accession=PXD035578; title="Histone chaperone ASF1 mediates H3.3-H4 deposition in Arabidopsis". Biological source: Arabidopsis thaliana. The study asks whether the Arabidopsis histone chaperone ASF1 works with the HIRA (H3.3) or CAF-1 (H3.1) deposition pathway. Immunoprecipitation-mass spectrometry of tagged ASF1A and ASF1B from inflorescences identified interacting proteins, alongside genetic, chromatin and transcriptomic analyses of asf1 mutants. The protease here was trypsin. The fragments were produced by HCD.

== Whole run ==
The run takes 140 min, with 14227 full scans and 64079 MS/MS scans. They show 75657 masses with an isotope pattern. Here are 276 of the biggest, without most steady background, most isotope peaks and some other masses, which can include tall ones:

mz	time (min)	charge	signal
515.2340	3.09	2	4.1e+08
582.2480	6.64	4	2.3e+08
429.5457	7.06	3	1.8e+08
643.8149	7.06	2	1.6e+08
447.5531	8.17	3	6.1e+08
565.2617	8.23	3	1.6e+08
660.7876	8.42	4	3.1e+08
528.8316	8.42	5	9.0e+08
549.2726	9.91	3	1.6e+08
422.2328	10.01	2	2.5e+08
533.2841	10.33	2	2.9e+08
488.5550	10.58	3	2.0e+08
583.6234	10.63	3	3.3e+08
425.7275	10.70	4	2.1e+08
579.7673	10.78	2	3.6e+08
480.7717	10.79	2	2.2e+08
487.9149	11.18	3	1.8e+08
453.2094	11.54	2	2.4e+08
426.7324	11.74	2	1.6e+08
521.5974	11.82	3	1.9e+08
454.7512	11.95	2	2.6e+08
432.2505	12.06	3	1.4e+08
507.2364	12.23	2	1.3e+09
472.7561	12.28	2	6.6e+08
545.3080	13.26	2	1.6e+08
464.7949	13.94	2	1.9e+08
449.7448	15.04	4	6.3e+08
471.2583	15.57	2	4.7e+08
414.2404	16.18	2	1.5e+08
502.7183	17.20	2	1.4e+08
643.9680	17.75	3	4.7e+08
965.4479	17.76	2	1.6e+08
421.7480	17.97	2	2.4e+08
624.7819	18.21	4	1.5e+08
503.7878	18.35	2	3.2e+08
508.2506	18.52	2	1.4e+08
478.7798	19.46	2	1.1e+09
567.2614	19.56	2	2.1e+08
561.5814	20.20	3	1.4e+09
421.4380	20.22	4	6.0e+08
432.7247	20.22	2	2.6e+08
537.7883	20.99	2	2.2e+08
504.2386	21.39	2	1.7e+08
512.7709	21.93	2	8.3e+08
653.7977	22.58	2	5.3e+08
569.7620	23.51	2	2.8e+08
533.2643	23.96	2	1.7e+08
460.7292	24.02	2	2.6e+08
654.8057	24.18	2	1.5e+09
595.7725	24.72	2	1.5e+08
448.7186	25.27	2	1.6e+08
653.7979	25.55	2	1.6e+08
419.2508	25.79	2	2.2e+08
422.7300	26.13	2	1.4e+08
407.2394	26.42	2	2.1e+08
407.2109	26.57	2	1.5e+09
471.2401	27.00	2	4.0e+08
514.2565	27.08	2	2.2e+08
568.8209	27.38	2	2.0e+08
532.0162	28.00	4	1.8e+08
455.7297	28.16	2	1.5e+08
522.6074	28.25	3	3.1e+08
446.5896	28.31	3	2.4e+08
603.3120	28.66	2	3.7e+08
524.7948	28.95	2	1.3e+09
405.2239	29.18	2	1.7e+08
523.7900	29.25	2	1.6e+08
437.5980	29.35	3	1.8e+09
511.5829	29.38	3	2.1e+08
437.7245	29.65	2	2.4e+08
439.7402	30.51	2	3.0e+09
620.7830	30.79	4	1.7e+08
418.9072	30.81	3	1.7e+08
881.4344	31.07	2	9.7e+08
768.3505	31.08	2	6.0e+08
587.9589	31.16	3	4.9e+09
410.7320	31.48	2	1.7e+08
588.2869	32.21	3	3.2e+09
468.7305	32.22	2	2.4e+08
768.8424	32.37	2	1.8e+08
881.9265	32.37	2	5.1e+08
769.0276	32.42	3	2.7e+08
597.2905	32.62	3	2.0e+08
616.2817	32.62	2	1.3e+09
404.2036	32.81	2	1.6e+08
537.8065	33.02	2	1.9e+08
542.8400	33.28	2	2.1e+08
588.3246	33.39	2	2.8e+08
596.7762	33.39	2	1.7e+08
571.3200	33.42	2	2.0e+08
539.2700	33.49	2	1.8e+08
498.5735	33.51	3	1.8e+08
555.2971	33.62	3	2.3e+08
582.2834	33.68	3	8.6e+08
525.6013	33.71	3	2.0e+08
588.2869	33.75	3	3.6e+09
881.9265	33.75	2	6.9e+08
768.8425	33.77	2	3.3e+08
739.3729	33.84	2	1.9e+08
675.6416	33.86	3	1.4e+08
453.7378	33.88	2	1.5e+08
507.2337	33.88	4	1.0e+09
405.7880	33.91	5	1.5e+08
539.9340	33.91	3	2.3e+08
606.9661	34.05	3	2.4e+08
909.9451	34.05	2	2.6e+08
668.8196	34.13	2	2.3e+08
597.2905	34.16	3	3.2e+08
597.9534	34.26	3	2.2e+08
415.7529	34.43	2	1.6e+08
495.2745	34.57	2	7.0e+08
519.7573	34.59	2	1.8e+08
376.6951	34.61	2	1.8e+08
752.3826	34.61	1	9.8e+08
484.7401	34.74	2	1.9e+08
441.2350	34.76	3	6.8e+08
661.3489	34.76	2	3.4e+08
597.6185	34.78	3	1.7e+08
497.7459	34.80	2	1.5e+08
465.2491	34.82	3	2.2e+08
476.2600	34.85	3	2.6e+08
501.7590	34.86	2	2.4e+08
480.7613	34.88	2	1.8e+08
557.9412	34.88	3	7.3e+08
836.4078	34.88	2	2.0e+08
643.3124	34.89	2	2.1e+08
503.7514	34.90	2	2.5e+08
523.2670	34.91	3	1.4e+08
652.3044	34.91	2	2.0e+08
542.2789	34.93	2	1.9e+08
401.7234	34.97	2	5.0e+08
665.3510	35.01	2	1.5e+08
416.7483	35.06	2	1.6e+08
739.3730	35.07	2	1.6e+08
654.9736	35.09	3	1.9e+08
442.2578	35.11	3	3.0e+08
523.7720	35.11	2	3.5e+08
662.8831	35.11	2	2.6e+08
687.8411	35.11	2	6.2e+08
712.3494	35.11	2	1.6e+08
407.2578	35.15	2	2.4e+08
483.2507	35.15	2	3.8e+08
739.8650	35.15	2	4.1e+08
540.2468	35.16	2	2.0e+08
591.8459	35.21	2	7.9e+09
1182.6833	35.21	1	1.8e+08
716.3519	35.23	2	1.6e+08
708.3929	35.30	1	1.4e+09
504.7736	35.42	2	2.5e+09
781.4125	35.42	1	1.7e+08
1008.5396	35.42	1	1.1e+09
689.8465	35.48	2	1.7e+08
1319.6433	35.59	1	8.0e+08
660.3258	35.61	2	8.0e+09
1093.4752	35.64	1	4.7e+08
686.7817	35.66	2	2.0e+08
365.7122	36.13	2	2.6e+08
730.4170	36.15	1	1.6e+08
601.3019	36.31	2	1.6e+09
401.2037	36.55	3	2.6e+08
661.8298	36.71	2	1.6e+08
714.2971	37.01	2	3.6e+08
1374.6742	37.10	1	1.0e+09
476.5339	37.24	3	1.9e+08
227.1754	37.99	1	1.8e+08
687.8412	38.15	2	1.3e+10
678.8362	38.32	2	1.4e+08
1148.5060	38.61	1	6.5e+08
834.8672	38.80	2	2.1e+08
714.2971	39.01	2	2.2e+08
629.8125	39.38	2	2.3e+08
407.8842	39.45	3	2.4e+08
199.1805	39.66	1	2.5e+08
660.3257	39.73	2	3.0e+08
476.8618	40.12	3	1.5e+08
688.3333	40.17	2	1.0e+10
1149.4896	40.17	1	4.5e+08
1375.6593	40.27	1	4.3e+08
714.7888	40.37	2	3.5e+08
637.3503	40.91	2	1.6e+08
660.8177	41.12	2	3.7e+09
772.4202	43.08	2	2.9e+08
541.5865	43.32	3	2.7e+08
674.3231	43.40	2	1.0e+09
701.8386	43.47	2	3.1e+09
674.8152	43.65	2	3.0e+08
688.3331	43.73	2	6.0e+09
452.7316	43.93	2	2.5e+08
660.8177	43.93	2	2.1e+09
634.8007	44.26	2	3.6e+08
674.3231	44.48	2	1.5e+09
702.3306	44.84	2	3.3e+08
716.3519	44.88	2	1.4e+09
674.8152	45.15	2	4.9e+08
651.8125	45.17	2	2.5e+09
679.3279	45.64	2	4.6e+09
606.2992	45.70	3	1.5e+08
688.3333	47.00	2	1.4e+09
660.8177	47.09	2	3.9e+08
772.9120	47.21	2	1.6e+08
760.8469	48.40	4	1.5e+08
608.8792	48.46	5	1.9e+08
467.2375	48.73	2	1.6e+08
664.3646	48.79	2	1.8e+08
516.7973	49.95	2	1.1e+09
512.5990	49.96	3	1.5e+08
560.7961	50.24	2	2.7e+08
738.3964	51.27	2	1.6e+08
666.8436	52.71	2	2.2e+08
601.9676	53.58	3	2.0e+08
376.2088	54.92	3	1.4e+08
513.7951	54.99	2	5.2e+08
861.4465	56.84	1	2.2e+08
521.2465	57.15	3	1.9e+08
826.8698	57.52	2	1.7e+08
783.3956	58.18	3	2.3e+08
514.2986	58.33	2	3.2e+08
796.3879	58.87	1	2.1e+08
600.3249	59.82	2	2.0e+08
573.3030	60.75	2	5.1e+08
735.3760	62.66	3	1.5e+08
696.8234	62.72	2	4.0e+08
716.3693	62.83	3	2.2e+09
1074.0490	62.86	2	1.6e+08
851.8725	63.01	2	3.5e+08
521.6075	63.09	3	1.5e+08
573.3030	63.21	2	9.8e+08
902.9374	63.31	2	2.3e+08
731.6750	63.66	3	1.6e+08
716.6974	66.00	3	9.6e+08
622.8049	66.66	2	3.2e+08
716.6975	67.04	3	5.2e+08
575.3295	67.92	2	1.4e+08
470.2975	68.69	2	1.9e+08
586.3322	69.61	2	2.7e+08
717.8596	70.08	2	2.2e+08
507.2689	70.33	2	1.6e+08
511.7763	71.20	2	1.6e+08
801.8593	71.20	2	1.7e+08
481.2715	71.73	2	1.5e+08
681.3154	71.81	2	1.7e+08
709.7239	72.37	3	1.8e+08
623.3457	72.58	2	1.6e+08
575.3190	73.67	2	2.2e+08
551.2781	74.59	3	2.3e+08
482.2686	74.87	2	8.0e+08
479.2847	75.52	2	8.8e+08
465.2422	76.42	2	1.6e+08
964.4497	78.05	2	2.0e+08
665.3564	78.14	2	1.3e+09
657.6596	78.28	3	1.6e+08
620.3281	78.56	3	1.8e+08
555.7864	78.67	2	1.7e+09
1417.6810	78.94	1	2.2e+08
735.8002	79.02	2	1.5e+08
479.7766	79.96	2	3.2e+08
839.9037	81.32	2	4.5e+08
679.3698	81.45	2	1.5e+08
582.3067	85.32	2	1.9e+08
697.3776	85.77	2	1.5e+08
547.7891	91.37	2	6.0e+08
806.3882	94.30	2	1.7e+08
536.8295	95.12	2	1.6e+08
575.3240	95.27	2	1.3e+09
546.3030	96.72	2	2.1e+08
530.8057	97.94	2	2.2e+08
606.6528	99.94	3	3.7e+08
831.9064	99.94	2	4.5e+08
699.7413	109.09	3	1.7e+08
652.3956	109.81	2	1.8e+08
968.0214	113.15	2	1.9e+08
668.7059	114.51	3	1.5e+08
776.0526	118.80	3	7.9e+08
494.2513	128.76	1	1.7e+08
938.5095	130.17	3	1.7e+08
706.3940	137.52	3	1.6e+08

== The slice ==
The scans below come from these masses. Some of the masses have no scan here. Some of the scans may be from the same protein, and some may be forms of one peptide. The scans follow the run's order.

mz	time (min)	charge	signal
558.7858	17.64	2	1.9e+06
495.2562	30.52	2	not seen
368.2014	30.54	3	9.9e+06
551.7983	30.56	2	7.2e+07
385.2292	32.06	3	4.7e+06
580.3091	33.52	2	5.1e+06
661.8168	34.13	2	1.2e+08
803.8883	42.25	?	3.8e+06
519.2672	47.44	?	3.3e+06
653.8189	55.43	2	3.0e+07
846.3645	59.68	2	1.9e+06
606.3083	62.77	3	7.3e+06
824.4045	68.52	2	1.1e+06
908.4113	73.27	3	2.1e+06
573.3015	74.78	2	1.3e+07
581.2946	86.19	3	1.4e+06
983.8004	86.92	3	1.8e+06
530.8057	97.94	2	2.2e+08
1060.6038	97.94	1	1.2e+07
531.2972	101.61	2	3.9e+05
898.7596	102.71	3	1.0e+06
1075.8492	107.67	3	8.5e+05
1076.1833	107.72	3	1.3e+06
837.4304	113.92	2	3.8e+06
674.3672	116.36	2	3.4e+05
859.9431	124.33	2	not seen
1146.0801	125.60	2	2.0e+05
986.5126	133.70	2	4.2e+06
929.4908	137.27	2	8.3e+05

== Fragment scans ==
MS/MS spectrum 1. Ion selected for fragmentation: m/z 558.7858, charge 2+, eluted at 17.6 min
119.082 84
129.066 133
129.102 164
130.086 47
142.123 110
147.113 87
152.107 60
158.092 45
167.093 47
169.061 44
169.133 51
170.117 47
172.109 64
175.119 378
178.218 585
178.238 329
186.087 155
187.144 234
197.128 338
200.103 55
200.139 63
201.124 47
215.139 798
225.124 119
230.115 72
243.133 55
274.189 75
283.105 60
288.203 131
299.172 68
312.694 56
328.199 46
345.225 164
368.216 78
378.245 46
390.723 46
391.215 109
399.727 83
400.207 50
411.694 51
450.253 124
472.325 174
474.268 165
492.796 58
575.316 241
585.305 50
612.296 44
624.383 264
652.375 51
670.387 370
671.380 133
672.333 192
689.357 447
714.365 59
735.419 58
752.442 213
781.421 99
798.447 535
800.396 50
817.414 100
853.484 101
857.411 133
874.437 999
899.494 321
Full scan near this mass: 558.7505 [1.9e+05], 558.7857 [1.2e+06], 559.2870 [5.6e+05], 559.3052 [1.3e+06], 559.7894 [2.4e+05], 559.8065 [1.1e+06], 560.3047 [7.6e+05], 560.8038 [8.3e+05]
What each peak is: 175.119 y1, 274.189 y2, 345.225 y3, 474.268 y4, 575.316 y5, 689.357 y6, 817.414 y7, 874.437 y8, 243.133 b2, 158.092 y1-NH3, 328.199 y3-NH3, 672.333 y6-NH3, 800.396 y7-NH3, 400.207 y7-H2O++, 857.411 y8-NH3, 225.124 b2-H2O, 215.139 a2, 299.172 int(IGQ)
Best match: EIGQNTEAVR
ID confidence: confident, 99%

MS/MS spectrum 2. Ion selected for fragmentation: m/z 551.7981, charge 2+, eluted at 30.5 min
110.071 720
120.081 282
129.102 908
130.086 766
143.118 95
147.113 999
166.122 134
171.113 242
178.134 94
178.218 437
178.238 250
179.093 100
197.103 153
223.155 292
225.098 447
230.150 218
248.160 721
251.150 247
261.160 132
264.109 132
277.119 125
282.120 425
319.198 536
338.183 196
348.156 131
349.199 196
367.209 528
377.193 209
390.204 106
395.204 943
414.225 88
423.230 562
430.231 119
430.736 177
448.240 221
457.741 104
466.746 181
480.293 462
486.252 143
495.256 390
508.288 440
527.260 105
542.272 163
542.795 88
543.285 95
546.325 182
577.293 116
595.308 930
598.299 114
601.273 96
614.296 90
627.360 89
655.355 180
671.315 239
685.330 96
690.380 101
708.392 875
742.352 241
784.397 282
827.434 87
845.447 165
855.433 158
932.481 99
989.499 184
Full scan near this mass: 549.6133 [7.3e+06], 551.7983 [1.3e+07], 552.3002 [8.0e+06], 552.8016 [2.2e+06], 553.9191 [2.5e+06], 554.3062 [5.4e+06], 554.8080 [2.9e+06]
What each peak is: 147.113 y1, 248.160 y2, 319.198 y3, 448.240 y4, 595.308 y5, 708.392 y6, 845.447 y7, 423.230 y7++, 932.481 y8, 466.746 y8++, 989.499 y9, 495.256 y9++, 171.113 b2, 395.204 b4, 508.288 b5, 655.355 b6, 784.397 b7, 855.433 b8, 129.102 y1-H2O, 130.086 y1-NH3, 430.231 y4-H2O, 577.293 y5-H2O, 690.380 y6-H2O, 827.434 y7-H2O, 414.225 y7-H2O++, 457.741 y8-H2O++, 486.252 y9-H2O++, 377.193 b4-H2O, 143.118 a2, 230.150 a3, 367.209 a4, 480.293 a5, 627.360 a6, 542.795 precursor-H2O++, 543.285 precursor-NH3++, 197.103 int(SH-CO), 223.155 int(HI-CO), 225.098 int(SH), 251.150 int(HI), 261.160 int(IF), 264.109 int(GSH-H2O), 277.119 int(FE), 282.120 int(GSH), 338.183 int(SHI), 348.156 int(FEA), 390.204 int(IFE), 527.260 int(HIFE), 110.071 H immonium, 120.081 F immonium
Best match: LGSHIFEATK
ID confidence: confident, 99%

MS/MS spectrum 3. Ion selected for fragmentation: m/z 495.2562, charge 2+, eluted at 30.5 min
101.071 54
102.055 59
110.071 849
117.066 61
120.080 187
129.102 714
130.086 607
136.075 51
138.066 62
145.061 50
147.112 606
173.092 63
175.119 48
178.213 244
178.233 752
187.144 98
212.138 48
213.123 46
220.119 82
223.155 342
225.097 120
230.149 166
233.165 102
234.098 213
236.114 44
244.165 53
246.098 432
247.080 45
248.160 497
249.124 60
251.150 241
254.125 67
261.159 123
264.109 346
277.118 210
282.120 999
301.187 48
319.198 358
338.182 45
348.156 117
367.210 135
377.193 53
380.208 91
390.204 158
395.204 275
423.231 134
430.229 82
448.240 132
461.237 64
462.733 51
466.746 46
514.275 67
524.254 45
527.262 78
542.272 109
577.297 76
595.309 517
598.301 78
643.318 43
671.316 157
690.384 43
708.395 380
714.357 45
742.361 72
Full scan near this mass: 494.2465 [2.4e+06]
Against scan 2, this peptide measures about 113.08 Da lighter. Shared peaks include that scan's y1, y2, y3, y4, y5, y6, y7++ and y8++. Shifted by that mass: scan 2's b4 to 282.120 (b3 here), b5 to 395.204 (b4 here), b6 to 542.272 (b5 here), b7 to 671.316 (b6 here).
What each peak is: 147.112 y1, 248.160 y2, 319.198 y3, 448.240 y4, 595.309 y5, 708.395 y6, 423.231 y7++, 466.746 y8++, 145.061 b2, 282.120 b3, 395.204 b4, 542.272 b5, 671.316 b6, 129.102 y1-H2O, 130.086 y1-NH3, 230.149 y2-H2O, 301.187 y3-H2O, 430.229 y4-H2O, 577.297 y5-H2O, 690.384 y6-H2O, 264.109 b3-H2O, 377.193 b4-H2O, 117.066 a2, 254.125 a3, 367.210 a4, 514.275 a5, 643.318 a6, 173.092 int(AT), 223.155 int(HI-CO), 225.097 int(SH), 233.165 int(IF-CO), 249.124 int(FE-CO), 251.150 int(HI), 261.159 int(IF), 277.118 int(FE), 338.182 int(SHI), 348.156 int(FEA), 390.204 int(IFE), 461.237 int(IFEA), 527.262 int(HIFE), 102.055 E immonium, 110.071 H immonium, 120.080 F immonium
Best match: GSHIFEATK
ID confidence: confident, 99%

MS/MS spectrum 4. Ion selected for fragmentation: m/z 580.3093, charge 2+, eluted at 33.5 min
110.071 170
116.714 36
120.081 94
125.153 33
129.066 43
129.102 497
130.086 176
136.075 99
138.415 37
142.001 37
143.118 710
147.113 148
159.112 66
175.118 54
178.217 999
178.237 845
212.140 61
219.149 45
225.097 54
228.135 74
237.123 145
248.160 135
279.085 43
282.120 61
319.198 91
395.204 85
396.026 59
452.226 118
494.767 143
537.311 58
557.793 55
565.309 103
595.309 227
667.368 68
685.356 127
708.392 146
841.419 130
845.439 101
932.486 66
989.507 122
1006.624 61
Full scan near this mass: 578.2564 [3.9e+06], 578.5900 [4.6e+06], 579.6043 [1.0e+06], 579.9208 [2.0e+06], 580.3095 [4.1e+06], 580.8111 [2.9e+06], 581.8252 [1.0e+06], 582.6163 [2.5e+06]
Against scan 2, the neutral mass is about 57.02 Da heavier. Shared peaks include that scan's y1, y2, y3, y5, y6, y8 and y9. Shifted by that mass: that scan's b2 to 228.135, b4 to 452.226, b5 to 565.309, b7 to 841.419.
What each peak is: 147.113 y1, 248.160 y2, 319.198 y3, 595.309 y5, 708.392 y6, 932.486 y8, 989.507 y9, 228.135 b2, 452.226 b4, 565.309 b5, 841.419 b7, 129.102 y1-H2O, 130.086 y1-NH3, 143.118 a1, 537.311 a5, 225.097 int(SH), 282.120 int(GSH), 395.204 int(GSHI), 110.071 H immonium, 120.081 F immonium
Best match: [+57.0215]-LGSHIFEATK
ID confidence: fairly confident, 85%
Lower-ranked matches: none of these, doubtful, 15%

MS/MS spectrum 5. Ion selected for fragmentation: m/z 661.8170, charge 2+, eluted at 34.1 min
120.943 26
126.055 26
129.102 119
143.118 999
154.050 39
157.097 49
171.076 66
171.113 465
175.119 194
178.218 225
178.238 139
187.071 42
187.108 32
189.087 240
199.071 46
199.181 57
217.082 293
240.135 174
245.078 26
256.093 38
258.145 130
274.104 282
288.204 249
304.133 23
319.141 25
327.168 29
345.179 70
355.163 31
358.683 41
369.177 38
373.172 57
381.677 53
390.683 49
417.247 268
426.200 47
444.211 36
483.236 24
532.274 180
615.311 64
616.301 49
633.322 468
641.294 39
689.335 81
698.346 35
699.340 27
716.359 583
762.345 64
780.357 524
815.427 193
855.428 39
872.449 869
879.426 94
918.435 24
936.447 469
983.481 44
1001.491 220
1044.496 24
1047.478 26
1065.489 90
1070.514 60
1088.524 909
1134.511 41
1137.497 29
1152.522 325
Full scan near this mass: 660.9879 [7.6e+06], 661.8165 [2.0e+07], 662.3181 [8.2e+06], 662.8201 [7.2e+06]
What each peak is: 175.119 y1, 288.204 y2, 417.247 y3, 532.274 y4, 633.322 y5, 780.357 y6, 390.683 y6++, 879.426 y7, 936.447 y8, 1065.489 y9, 1152.522 y10, 171.113 b2, 258.145 b3, 444.211 b5, 615.311 y5-H2O, 616.301 y5-NH3, 716.359 y6-CH4SO, 762.345 y6-H2O, 358.683 y6-CH4SO++, 381.677 y6-H2O++, 815.427 y7-CH4SO, 872.449 y8-CH4SO, 918.435 y8-H2O, 1001.491 y9-CH4SO, 1047.478 y9-H2O, 1088.524 y10-CH4SO, 1134.511 y10-H2O, 240.135 b3-H2O, 369.177 b4-H2O, 426.200 b5-H2O, 143.118 a2, 129.102 int(GV-CO), 157.097 int(GV), 187.071 int(EG), 187.108 int(VS), 189.087 int(SE-CO), 199.071 int(SE-H2O), 217.082 int(SE), 245.078 int(DE), 256.093 int(SEG-H2O), 274.104 int(SEG), 304.133 int(GVM[+15.9949]), 373.172 int(VSEG)
Best match: AVSEGVM[+15.9949]TDELR
ID confidence: confident, 99%

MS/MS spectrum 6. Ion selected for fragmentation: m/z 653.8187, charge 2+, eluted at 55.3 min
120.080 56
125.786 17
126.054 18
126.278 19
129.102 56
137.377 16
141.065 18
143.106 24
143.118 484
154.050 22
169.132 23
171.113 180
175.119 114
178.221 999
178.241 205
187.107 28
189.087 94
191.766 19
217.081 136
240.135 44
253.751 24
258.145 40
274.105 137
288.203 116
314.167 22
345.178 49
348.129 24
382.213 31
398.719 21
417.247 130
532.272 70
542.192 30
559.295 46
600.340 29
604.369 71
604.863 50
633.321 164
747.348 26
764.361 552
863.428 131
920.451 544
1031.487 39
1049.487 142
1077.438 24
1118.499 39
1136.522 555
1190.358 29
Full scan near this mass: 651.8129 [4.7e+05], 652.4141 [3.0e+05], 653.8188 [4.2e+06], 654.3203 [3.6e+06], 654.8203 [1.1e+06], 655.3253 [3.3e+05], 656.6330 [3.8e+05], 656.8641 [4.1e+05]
Against scan 5, this peptide measures about 16.00 Da lighter. Shared peaks include that scan's b2, b3, y1, y2, y3, y4 and y5. Shifted by that mass: that scan's y6 to 764.361, y7 to 863.428, y8 to 920.451, y9 to 1049.487, y10 to 1136.522.
What each peak is: 175.119 y1, 288.203 y2, 417.247 y3, 532.272 y4, 633.321 y5, 764.361 y6, 863.428 y7, 920.451 y8, 1049.487 y9, 1136.522 y10, 171.113 b2, 258.145 b3, 1031.487 y9-H2O, 240.135 b3-H2O, 143.118 a2, 187.107 int(VS), 189.087 int(SE-CO), 217.081 int(SE), 274.105 int(SEG)
Best match: AVSEGVMTDELR
ID confidence: confident, 99%

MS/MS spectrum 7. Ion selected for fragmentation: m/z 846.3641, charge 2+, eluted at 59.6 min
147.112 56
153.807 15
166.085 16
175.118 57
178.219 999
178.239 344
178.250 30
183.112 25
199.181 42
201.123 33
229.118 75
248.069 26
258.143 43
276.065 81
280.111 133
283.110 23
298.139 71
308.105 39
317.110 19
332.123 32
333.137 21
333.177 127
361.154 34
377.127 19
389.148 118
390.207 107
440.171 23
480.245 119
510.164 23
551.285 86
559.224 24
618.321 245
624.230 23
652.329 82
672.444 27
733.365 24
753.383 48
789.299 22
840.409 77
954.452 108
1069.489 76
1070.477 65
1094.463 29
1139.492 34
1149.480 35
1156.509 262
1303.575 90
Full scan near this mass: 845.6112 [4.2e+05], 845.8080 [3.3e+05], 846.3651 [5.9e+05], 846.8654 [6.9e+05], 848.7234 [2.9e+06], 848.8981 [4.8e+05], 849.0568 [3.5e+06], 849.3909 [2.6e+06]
What each peak is: 147.112 y1, 333.177 y3, 480.245 y4, 551.285 y5, 652.329 y6, 753.383 y7, 840.409 y8, 954.452 y9, 1156.509 y11, 1303.575 y12, 229.118 b2, 389.148 b3, 258.143 y2-H2O, 1139.492 y11-NH3, 201.123 a2, 361.154 a3, 317.110 int(SDN), 510.164 int(DC[+57.0215]FS)
Best match: IDC[+57.0215]FSDNSTTAFGEK
ID confidence: confident, 99%

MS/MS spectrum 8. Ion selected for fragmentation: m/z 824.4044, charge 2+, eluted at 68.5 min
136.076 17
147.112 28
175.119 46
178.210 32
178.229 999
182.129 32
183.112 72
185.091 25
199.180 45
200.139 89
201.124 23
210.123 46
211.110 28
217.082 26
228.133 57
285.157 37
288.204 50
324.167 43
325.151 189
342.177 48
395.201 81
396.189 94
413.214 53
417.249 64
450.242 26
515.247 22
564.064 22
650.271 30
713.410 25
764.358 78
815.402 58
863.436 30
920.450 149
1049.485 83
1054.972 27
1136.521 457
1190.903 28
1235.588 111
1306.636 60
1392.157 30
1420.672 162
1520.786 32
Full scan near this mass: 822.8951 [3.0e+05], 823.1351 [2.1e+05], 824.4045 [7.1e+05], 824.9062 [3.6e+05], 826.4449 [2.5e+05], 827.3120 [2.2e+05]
Relative to scan 6, this peptide measures about 341.17 Da heavier. Recurring here: that scan's y1, y2, y3, y6, y7, y8, y9 and y10.
What each peak is: 175.119 y1, 288.204 y2, 417.249 y3, 764.358 y6, 863.436 y7, 920.450 y8, 1049.485 y9, 1136.521 y10, 1235.588 y11, 1306.636 y12, 1420.672 y13, 228.133 b2, 342.177 b3, 413.214 b4, 515.247 y4-NH3, 210.123 b2-H2O, 211.110 b2-NH3, 324.167 b3-H2O, 325.151 b3-NH3, 395.201 b4-H2O, 396.189 b4-NH3, 200.139 a2, 815.402 precursor-H2O++, 217.082 int(SE), 285.157 int(VNA)
Best match: QVNAVSEGVMTDELR
ID confidence: confident, 99%

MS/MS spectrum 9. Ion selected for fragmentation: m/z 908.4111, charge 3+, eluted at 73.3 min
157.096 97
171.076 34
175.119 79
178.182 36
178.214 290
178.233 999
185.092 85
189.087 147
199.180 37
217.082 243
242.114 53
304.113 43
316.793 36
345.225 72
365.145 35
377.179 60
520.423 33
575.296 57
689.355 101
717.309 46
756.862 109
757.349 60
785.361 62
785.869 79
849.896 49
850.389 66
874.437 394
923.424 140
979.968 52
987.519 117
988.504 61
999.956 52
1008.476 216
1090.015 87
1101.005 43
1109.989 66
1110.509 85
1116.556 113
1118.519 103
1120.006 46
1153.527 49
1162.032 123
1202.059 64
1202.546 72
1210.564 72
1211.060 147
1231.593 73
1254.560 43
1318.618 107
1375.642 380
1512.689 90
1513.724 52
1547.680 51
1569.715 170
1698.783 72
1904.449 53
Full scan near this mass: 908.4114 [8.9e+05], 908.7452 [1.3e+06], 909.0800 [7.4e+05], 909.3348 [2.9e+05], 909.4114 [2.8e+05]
Compared with scan 1, the neutral mass is about 1606.65 Da heavier. Recurring here: that scan's y1, y3, y6 and y8.
What each peak is: 175.119 y1, 345.225 y3, 689.355 y6, 874.437 y8, 987.519 y9, 1116.556 y10, 1231.593 y11, 1318.618 y12, 1375.642 y13, 1512.689 y14, 756.862 y14++, 1569.715 y15, 785.361 y15++, 1698.783 y16, 849.896 y16++, 923.424 y17++, 979.968 y18++, 1008.476 y19++, 1090.015 y20++, 1118.519 y21++, 1162.032 y22++, 1210.564 y23++, 217.082 b2, 304.113 b3, 999.956 y19-NH3++, 1109.989 y21-NH3++, 1153.527 y22-NH3++, 1202.059 y23-NH3++, 189.087 a2, 157.096 int(SP-CO), 185.092 int(SP), 242.114 int(PSG), 365.145 int(SGYG), 785.869 y15++ 13C, 1211.060 y23++ 13C
Best match: SESPSGYGLFEGHGSDEIGQNTEAVR
ID confidence: confident, 99%

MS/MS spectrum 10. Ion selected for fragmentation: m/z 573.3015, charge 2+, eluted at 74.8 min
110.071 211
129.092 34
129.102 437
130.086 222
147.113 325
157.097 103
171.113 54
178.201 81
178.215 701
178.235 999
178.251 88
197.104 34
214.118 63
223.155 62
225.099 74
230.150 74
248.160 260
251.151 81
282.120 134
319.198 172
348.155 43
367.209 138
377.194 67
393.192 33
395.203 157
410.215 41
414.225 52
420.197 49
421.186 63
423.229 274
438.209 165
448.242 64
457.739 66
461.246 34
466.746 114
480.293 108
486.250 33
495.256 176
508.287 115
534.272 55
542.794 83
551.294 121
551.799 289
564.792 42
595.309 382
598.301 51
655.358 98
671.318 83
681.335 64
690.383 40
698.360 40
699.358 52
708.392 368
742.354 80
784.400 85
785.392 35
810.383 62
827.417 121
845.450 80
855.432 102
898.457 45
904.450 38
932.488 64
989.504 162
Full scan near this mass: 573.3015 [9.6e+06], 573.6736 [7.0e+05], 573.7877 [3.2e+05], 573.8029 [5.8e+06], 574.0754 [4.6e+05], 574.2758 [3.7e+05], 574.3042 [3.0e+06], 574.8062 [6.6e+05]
Relative to scan 4, this peptide measures about 14.02 Da lighter. The peaks in common include that scan's y1, y2, y3, y5, y6, y8 and y9. Moved by the same mass: that scan's b2 to 214.118, b4 to 438.209, b5 to 551.294.
What each peak is: 147.113 y1, 248.160 y2, 319.198 y3, 448.242 y4, 595.309 y5, 708.392 y6, 845.450 y7, 423.229 y7++, 932.488 y8, 466.746 y8++, 989.504 y9, 495.256 y9++, 157.097 b1, 214.118 b2, 438.209 b4, 551.294 b5, 698.360 b6, 130.086 y1-NH3, 230.150 y2-H2O, 690.383 y6-H2O, 414.225 y7-H2O++, 457.739 y8-H2O++, 486.250 y9-H2O++, 420.197 b4-H2O, 129.102 a1, 410.215 a4, 564.792 precursor-NH3++, 197.104 int(SH-CO), 223.155 int(HI-CO), 225.099 int(SH), 251.151 int(HI), 282.120 int(GSH), 348.155 int(FEA), 395.203 int(GSHI), 110.071 H immonium
Best match: [+43.0058]-LGSHIFEATK
ID confidence: fairly confident, 85%
Lower-ranked matches: none of these, doubtful, 15%

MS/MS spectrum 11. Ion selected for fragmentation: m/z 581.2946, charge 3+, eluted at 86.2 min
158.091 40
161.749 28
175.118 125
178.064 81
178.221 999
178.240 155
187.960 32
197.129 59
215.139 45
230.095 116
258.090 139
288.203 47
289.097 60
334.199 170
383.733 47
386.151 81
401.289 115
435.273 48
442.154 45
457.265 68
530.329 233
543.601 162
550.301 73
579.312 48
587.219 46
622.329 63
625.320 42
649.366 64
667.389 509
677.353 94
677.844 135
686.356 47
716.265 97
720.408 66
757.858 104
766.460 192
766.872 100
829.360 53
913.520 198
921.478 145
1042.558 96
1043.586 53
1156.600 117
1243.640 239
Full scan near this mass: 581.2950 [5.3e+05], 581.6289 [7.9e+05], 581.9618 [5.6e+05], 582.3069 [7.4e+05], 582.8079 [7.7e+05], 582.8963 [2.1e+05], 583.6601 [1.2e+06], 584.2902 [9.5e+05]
What each peak is: 175.118 y1, 288.203 y2, 401.289 y3, 530.329 y4, 667.389 y5, 334.199 y5++, 766.460 y6, 383.733 y6++, 913.520 y7, 457.265 y7++, 1042.558 y8, 1156.600 y9, 1243.640 y10, 622.329 y10++, 686.356 y11++, 543.601 y13+++, 829.360 b7, 158.091 y1-NH3, 649.366 y5-H2O, 677.353 y11-H2O++, 677.844 y11-NH3++, 757.858 y12-NH3++, 230.095 int(PC[+57.0215]-CO), 258.090 int(PC[+57.0215]), 289.097 int(C[+57.0215]Q), 386.151 int(PC[+57.0215]Q), 716.265 int(PC[+57.0215]QSNE)
Best match: IPC[+57.0215]QSNEFVHELLR
ID confidence: confident, 99%

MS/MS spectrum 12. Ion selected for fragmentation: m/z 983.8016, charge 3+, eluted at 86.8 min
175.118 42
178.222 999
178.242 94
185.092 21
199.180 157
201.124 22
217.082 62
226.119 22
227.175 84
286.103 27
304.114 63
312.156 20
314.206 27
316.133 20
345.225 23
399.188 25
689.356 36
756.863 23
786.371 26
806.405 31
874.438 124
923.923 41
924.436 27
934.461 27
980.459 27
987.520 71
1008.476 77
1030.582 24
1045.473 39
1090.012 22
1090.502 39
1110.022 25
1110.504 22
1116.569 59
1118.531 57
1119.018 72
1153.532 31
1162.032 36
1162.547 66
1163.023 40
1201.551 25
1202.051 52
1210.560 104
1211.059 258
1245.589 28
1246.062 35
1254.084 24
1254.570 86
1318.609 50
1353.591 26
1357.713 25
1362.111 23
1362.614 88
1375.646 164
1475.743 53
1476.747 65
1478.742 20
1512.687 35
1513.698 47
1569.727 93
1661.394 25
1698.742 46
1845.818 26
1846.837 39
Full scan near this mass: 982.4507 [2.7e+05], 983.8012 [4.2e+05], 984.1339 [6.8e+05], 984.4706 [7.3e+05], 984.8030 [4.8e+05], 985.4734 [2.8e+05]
Relative to scan 9, the neutral mass is about 226.17 Da heavier. Recurring here: scan 9's y14, y14++, y15, y19++, y20++, y21++, y22++ and y23++.
What each peak is: 175.118 y1, 345.225 y3, 689.356 y6, 874.438 y8, 987.520 y9, 1116.569 y10, 1318.609 y12, 1375.646 y13, 1512.687 y14, 756.863 y14++, 1569.727 y15, 1698.742 y16, 1845.818 y17, 1008.476 y19++, 1090.012 y20++, 1118.531 y21++, 1162.032 y22++, 1210.560 y23++, 1254.084 y24++, 1362.111 y26++, 227.175 b2, 314.206 b3, 934.461 b9, 1110.022 y21-NH3++, 1153.532 y22-NH3++, 1201.551 y23-H2O++, 1202.051 y23-NH3++, 1353.591 y26-NH3++, 199.180 a2, 286.103 int(SES-H2O), 304.114 int(SES), 1211.059 y23++ 13C, 1513.698 y14 13C, 1846.837 y17 13C
Best match: LLSESPSGYGLFEGHGSDEIGQNTEAVR
ID confidence: confident, 99%

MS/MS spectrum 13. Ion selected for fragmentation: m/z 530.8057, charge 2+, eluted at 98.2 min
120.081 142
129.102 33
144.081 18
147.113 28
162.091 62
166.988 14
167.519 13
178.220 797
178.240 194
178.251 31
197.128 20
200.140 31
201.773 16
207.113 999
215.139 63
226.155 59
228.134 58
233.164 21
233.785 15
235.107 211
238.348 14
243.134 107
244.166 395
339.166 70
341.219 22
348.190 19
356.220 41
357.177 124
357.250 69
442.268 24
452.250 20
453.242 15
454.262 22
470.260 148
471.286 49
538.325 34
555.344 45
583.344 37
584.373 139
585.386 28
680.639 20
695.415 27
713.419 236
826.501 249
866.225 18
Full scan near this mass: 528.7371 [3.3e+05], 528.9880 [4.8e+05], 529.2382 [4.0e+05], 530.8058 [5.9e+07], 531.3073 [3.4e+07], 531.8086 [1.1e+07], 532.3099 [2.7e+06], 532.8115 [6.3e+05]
What each peak is: 147.113 y1, 244.166 y2, 357.250 y3, 471.286 y4, 584.373 y5, 713.419 y6, 826.501 y7, 235.107 b2, 348.190 b3, 129.102 y1-H2O, 226.155 y2-H2O, 454.262 y4-NH3, 695.415 y6-H2O, 207.113 a2, 200.140 int(LN-CO), 215.139 int(LE-CO), 228.134 int(LN), 243.134 int(LE), 339.166 int(ELN-H2O), 341.219 int(LNL), 356.220 int(LEL), 357.177 int(ELN), 470.260 int(LELN), 120.081 F immonium
Best match: SFLELNLPK
ID confidence: confident, 99%

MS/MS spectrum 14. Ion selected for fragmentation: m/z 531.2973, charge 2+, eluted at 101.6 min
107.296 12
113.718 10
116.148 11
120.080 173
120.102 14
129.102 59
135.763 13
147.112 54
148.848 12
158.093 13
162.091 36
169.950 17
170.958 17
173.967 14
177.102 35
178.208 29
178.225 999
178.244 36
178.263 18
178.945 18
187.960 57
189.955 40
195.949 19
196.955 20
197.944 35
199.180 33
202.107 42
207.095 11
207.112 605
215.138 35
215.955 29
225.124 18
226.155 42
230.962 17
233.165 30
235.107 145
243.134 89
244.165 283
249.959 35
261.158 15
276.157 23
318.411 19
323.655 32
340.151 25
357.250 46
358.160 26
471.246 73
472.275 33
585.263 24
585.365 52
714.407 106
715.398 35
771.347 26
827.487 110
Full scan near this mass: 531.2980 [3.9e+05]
Against scan 13, the neutral mass is about 0.98 Da heavier. Shared peaks include scan 13's b2, y1, y2 and y3. Moved by the same mass: scan 13's y4 to 472.275, y5 to 585.365, y6 to 714.407, y7 to 827.487.
What each peak is: 147.112 y1, 244.165 y2, 357.250 y3, 472.275 y4, 585.365 y5, 714.407 y6, 827.487 y7, 235.107 b2, 129.102 y1-H2O, 226.155 y2-H2O, 207.112 a2, 215.138 int(LE-CO), 225.124 int(LE-H2O), 233.165 int(FL-CO), 243.134 int(LE), 261.158 int(FL), 340.151 int(ELN[+0.9840]-H2O), 358.160 int(ELN[+0.9840]), 471.246 int(LELN[+0.9840]), 120.080 F immonium
Best match: SFLELN[+0.9840]LPK
ID confidence: confident, 99%

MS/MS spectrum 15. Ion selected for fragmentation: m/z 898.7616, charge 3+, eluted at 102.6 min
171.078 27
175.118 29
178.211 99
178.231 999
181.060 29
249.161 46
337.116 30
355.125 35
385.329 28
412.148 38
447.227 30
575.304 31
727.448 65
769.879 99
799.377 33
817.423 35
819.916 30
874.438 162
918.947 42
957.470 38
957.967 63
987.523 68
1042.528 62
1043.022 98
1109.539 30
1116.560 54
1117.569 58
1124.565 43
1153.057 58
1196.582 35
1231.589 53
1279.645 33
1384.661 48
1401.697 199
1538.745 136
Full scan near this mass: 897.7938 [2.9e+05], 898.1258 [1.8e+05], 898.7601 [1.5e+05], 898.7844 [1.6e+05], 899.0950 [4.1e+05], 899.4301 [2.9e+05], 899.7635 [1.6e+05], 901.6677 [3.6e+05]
Relative to scan 1, this peptide measures about 1577.71 Da heavier. Shared peaks include that scan's y1, y5, y7 and y8.
What each peak is: 175.118 y1, 575.304 y5, 817.423 y7, 874.438 y8, 987.523 y9, 1116.560 y10, 1231.589 y11, 1401.697 y13, 1538.745 y14, 769.879 y14++, 957.470 y17++, 1042.528 y19++, 1384.661 y13-NH3, 447.227 int(GLFE), 957.967 y17++ 13C, 1043.022 y19++ 13C, 1117.569 y10 13C
Best match: ESSSGYGLFEVHGLDEIGQNTEAVR
ID confidence: fairly confident, 90%

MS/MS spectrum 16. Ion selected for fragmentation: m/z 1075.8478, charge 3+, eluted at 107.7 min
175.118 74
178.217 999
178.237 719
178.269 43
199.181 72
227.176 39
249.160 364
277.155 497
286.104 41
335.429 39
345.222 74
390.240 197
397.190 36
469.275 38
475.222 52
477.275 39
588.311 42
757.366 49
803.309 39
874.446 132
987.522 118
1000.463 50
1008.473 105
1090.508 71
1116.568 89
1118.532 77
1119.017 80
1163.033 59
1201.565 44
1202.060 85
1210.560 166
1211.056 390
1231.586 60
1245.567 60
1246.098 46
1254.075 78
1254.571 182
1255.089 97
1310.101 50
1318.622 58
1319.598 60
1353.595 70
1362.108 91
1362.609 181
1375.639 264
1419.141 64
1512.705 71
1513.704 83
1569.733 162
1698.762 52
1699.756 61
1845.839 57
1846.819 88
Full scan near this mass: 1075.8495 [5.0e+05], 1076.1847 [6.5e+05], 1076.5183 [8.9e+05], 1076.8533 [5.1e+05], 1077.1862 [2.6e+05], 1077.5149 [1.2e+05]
Against scan 12, the neutral mass is about 276.14 Da heavier. Shared peaks include that scan's y15, y16, y17, y19++, y21++, y23++, y24++ and y26++.
What each peak is: 175.118 y1, 345.222 y3, 874.446 y8, 987.522 y9, 1116.568 y10, 1231.586 y11, 1318.622 y12, 1375.639 y13, 1512.705 y14, 1569.733 y15, 1698.762 y16, 1845.839 y17, 1008.473 y19++, 1118.532 y21++, 1210.560 y23++, 1254.075 y24++, 1362.108 y26++, 277.155 b2, 390.240 b3, 1201.565 y23-H2O++, 1202.060 y23-NH3++, 1245.567 y24-NH3++, 1310.101 y25-NH3++, 1353.595 y26-NH3++, 249.160 a2, 199.181 int(LL-CO), 227.176 int(LL), 1211.056 y23++ 13C, 1254.571 y24++ 13C, 1362.609 y26++ 13C, 1513.704 y14 13C, 1699.756 y16 13C
Best match: IYLLSESPSGYGLFEGHGSDEIGQNTEAVR
ID confidence: confident, 98%

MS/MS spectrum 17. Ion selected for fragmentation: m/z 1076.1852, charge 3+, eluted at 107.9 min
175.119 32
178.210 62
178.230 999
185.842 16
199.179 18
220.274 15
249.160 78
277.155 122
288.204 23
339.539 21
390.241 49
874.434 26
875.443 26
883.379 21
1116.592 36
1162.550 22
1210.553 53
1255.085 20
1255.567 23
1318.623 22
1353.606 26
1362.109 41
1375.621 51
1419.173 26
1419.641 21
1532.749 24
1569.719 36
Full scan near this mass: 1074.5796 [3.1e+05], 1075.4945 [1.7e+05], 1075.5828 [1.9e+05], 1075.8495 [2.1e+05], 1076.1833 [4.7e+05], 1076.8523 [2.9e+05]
What each peak is: 175.119 y1, 874.434 y8, 1318.623 y12, 1375.621 y13, 1569.719 y15, 1210.553 y23++, 1362.109 y26++, 277.155 b2, 390.241 b3, 1353.606 y26-NH3++, 249.160 a2, 875.443 y8 13C
Best match: IYLLSESPSGYGLFEGHGSDEIGQNTEAVR picked at isotope +1
ID confidence: fairly confident, 90%

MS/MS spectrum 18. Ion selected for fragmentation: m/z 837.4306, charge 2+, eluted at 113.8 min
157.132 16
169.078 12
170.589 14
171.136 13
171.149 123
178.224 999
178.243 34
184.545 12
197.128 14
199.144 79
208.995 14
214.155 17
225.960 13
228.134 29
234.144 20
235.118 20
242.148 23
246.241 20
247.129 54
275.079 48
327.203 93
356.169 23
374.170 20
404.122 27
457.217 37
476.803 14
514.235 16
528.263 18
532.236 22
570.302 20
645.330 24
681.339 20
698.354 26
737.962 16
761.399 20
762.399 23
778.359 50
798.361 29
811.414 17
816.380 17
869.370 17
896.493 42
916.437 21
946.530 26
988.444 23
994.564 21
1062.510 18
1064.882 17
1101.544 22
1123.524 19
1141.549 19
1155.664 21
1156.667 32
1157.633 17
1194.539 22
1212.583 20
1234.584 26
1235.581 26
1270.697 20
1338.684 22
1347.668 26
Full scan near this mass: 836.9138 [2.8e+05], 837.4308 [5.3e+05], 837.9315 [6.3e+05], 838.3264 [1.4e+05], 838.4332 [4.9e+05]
What each peak is: 247.129 y2, 778.359 y7, 1062.510 y9, 1234.584 y11, 1347.668 y12, 199.144 b2, 327.203 b3, 896.493 b8, 1338.684 b12-H2O, 762.399 b14-NH3++, 171.149 a2, 356.169 int(AFH), 374.170 int(PFE), 457.217 int(TAFH), 532.236 int(PFESA), 1235.581 y11 13C
Best match: VVQLTAFHPFESALD
ID confidence: leaning, 80%
Lower-ranked matches: none of these, doubtful, 20%

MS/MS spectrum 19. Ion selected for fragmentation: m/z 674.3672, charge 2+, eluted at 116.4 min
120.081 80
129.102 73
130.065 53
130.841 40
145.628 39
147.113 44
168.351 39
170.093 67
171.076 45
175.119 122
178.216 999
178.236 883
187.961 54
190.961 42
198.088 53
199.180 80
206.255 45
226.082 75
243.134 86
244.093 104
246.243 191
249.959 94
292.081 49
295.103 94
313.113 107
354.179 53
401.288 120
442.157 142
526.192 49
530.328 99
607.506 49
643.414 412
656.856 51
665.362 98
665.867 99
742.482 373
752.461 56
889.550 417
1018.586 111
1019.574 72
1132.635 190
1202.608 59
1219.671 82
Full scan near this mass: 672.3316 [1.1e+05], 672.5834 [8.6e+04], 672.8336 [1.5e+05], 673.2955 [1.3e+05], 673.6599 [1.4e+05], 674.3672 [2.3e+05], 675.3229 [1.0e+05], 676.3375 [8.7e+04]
What each peak is: 175.119 y1, 401.288 y3, 530.328 y4, 643.414 y5, 742.482 y6, 889.550 y7, 1018.586 y8, 1132.635 y9, 1219.671 y10, 198.088 b2-H2O, 313.113 b3-NH3, 442.157 b4-NH3, 665.362 precursor-H2O++, 226.082 int(NE-H2O), 243.134 int(LE), 244.093 int(NE), 120.081 F immonium, 665.867 precursor-H2O++ 13C
Best match: QSNEFVLELLR
ID confidence: confident, 99%

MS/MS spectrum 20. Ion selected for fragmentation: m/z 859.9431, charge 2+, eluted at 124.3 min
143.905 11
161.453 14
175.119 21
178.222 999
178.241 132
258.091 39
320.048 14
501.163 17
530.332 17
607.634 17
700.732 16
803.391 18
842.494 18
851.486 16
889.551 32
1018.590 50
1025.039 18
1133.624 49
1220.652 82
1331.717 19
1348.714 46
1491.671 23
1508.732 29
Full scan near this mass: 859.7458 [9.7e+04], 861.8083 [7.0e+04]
Relative to scan 19, the neutral mass is about 371.15 Da heavier. The peaks in common include scan 19's y1, y4, y7 and y8.
What each peak is: 175.119 y1, 530.332 y4, 889.551 y7, 1018.590 y8, 1133.624 y9, 1220.652 y10, 1348.714 y11, 1508.732 y12, 803.391 y13++
Best match: IPC[+57.0215]QSN[+0.9840]EFVLELLR
ID confidence: confident, 99%

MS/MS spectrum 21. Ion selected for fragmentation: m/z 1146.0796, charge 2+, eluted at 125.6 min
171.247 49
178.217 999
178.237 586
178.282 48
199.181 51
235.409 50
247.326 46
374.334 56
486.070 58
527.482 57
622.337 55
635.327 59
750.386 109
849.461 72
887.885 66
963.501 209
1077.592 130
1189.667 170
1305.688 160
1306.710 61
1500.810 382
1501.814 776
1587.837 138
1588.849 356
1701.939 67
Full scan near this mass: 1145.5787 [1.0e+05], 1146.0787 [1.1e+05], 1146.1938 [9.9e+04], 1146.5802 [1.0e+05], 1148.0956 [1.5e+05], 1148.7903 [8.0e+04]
What each peak is: 622.337 y5, 750.386 y6, 849.461 y7, 963.501 y8, 1189.667 y10, 1500.810 y13, 1587.837 y14, 1501.814 y13 13C, 1588.849 y14 13C
Best match: ASMGQDLSPVDLINVQTFAQR picked at isotope +1
ID confidence: fairly confident, 90%

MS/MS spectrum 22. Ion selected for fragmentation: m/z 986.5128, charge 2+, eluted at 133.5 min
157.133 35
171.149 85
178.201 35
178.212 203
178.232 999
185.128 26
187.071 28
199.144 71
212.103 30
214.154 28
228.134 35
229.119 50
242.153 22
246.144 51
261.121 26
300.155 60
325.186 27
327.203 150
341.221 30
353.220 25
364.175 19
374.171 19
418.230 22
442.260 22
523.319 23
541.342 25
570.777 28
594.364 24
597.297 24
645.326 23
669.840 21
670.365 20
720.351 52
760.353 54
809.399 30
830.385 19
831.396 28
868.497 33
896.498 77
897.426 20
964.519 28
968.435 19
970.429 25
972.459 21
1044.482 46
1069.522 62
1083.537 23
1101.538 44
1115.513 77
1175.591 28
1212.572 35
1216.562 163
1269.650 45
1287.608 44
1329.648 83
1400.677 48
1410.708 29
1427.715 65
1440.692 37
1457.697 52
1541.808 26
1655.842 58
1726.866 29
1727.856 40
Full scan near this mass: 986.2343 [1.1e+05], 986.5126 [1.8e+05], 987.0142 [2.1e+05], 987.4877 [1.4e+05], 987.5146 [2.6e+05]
What each peak is: 246.144 y2, 199.144 b2, 327.203 b3, 541.342 b5, 896.498 b8, 1269.650 b11, 1427.715 b13, 1655.842 b15, 1726.866 b16, 228.134 y2-H2O, 229.119 y2-NH3, 300.155 y3-NH3, 523.319 b5-H2O, 594.364 b6-H2O, 669.840 b12-H2O++, 1410.708 b13-NH3, 171.149 a2, 868.497 a8, 374.171 int(PFE), 645.326 int(PFESAL), 1727.856 b16 13C
Best match: VVQLTAFHPFESALDALN
ID confidence: fairly confident, 90%

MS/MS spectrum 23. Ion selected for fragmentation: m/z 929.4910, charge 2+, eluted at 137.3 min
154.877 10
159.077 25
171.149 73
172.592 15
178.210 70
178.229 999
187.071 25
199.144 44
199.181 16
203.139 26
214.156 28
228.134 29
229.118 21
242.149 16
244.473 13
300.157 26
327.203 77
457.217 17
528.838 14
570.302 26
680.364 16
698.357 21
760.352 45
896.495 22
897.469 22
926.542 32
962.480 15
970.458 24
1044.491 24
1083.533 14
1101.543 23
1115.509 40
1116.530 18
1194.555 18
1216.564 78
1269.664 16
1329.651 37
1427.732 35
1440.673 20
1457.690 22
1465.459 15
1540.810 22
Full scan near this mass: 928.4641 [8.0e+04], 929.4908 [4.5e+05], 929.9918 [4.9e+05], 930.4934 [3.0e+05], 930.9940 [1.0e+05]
Against scan 22, this peptide measures about 114.04 Da lighter. The peaks in common include that scan's b2, b3, b8, b11 and b13.
What each peak is: 203.139 y2, 962.480 y9, 199.144 b2, 327.203 b3, 896.495 b8, 1269.664 b11, 1427.732 b13, 1540.810 b14, 300.157 y3-H2O, 171.149 a2
Best match: VVQLTAFHPFESALDAL
ID confidence: fairly confident, 90%

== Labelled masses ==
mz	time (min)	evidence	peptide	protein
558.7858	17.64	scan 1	EIGQNTEAVR	Nucleolar protein 56 (A0A178WNA8)
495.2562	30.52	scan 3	GSHIFEATK	Nucleolar protein 56 (A0A178WNA8)
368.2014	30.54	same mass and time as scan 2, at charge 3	LGSHIFEATK	Nucleolar protein 56 (A0A178WNA8)
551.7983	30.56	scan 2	LGSHIFEATK	Nucleolar protein 56 (A0A178WNA8)
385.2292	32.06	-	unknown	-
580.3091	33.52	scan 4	[+57.0215]-LGSHIFEATK	Nucleolar protein 56 (A0A178WNA8)
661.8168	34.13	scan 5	AVSEGVM[+15.9949]TDELR	Nucleolar protein 56 (A0A178WNA8)
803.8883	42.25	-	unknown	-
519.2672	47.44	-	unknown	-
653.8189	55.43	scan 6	AVSEGVMTDELR	Nucleolar protein 56 (A0A178WNA8)
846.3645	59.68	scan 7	IDC[+57.0215]FSDNSTTAFGEK	a variant or close relative of Nucleolar protein 56 (A0A178WNA8)
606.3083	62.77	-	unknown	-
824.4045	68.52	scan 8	QVNAVSEGVMTDELR	Nucleolar protein 56 (A0A178WNA8)
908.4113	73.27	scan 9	SESPSGYGLFEGHGSDEIGQNTEAVR	a variant or close relative of Nucleolar protein 56 (A0A178WNA8)
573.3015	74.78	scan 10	[+43.0058]-LGSHIFEATK	Nucleolar protein 56 (A0A178WNA8)
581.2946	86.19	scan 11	IPC[+57.0215]QSNEFVHELLR	a variant or close relative of Nucleolar protein 56 (A0A178WNA8)
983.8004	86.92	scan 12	LLSESPSGYGLFEGHGSDEIGQNTEAVR	a variant or close relative of Nucleolar protein 56 (A0A178WNA8)
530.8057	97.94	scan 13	SFLELNLPK	Nucleolar protein 56 (A0A178WNA8)
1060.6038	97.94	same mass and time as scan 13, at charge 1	SFLELNLPK	Nucleolar protein 56 (A0A178WNA8)
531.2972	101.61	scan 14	SFLELN[+0.9840]LPK	Nucleolar protein 56 (A0A178WNA8)
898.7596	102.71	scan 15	ESSSGYGLFEVHGLDEIGQNTEAVR	Nucleolar protein 56 (A0A178WNA8)
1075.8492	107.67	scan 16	IYLLSESPSGYGLFEGHGSDEIGQNTEAVR	a variant or close relative of Nucleolar protein 56 (A0A178WNA8)
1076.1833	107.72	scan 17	IYLLSESPSGYGLFEGHGSDEIGQNTEAVR picked at isotope +1	a variant or close relative of Nucleolar protein 56 (A0A178WNA8)
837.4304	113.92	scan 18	VVQLTAFHPFESALD (uncertain)	Nucleolar protein 56 (A0A178WNA8), if the peptide is right
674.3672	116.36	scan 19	QSNEFVLELLR	Nucleolar protein 56 (A0A178WNA8)
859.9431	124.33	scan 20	IPC[+57.0215]QSN[+0.9840]EFVLELLR	Nucleolar protein 56 (A0A178WNA8)
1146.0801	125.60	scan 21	ASMGQDLSPVDLINVQTFAQR picked at isotope +1	a variant or close relative of Nucleolar protein 56 (A0A178WNA8)
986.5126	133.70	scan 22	VVQLTAFHPFESALDALN	Nucleolar protein 56 (A0A178WNA8)
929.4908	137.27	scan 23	VVQLTAFHPFESALDAL	Nucleolar protein 56 (A0A178WNA8)

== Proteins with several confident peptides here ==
- Scans 1, 2, 3, 4, 5, 6, 7, 8, 9, 10, 11, 12, 13, 14, 15, 16, 17, 19, 20, 21, 22 and 23: 17 peptides of Nucleolar protein 56 (At1g56110, A0A178WNA8) or of its close relatives. Scan 18 may belong here too.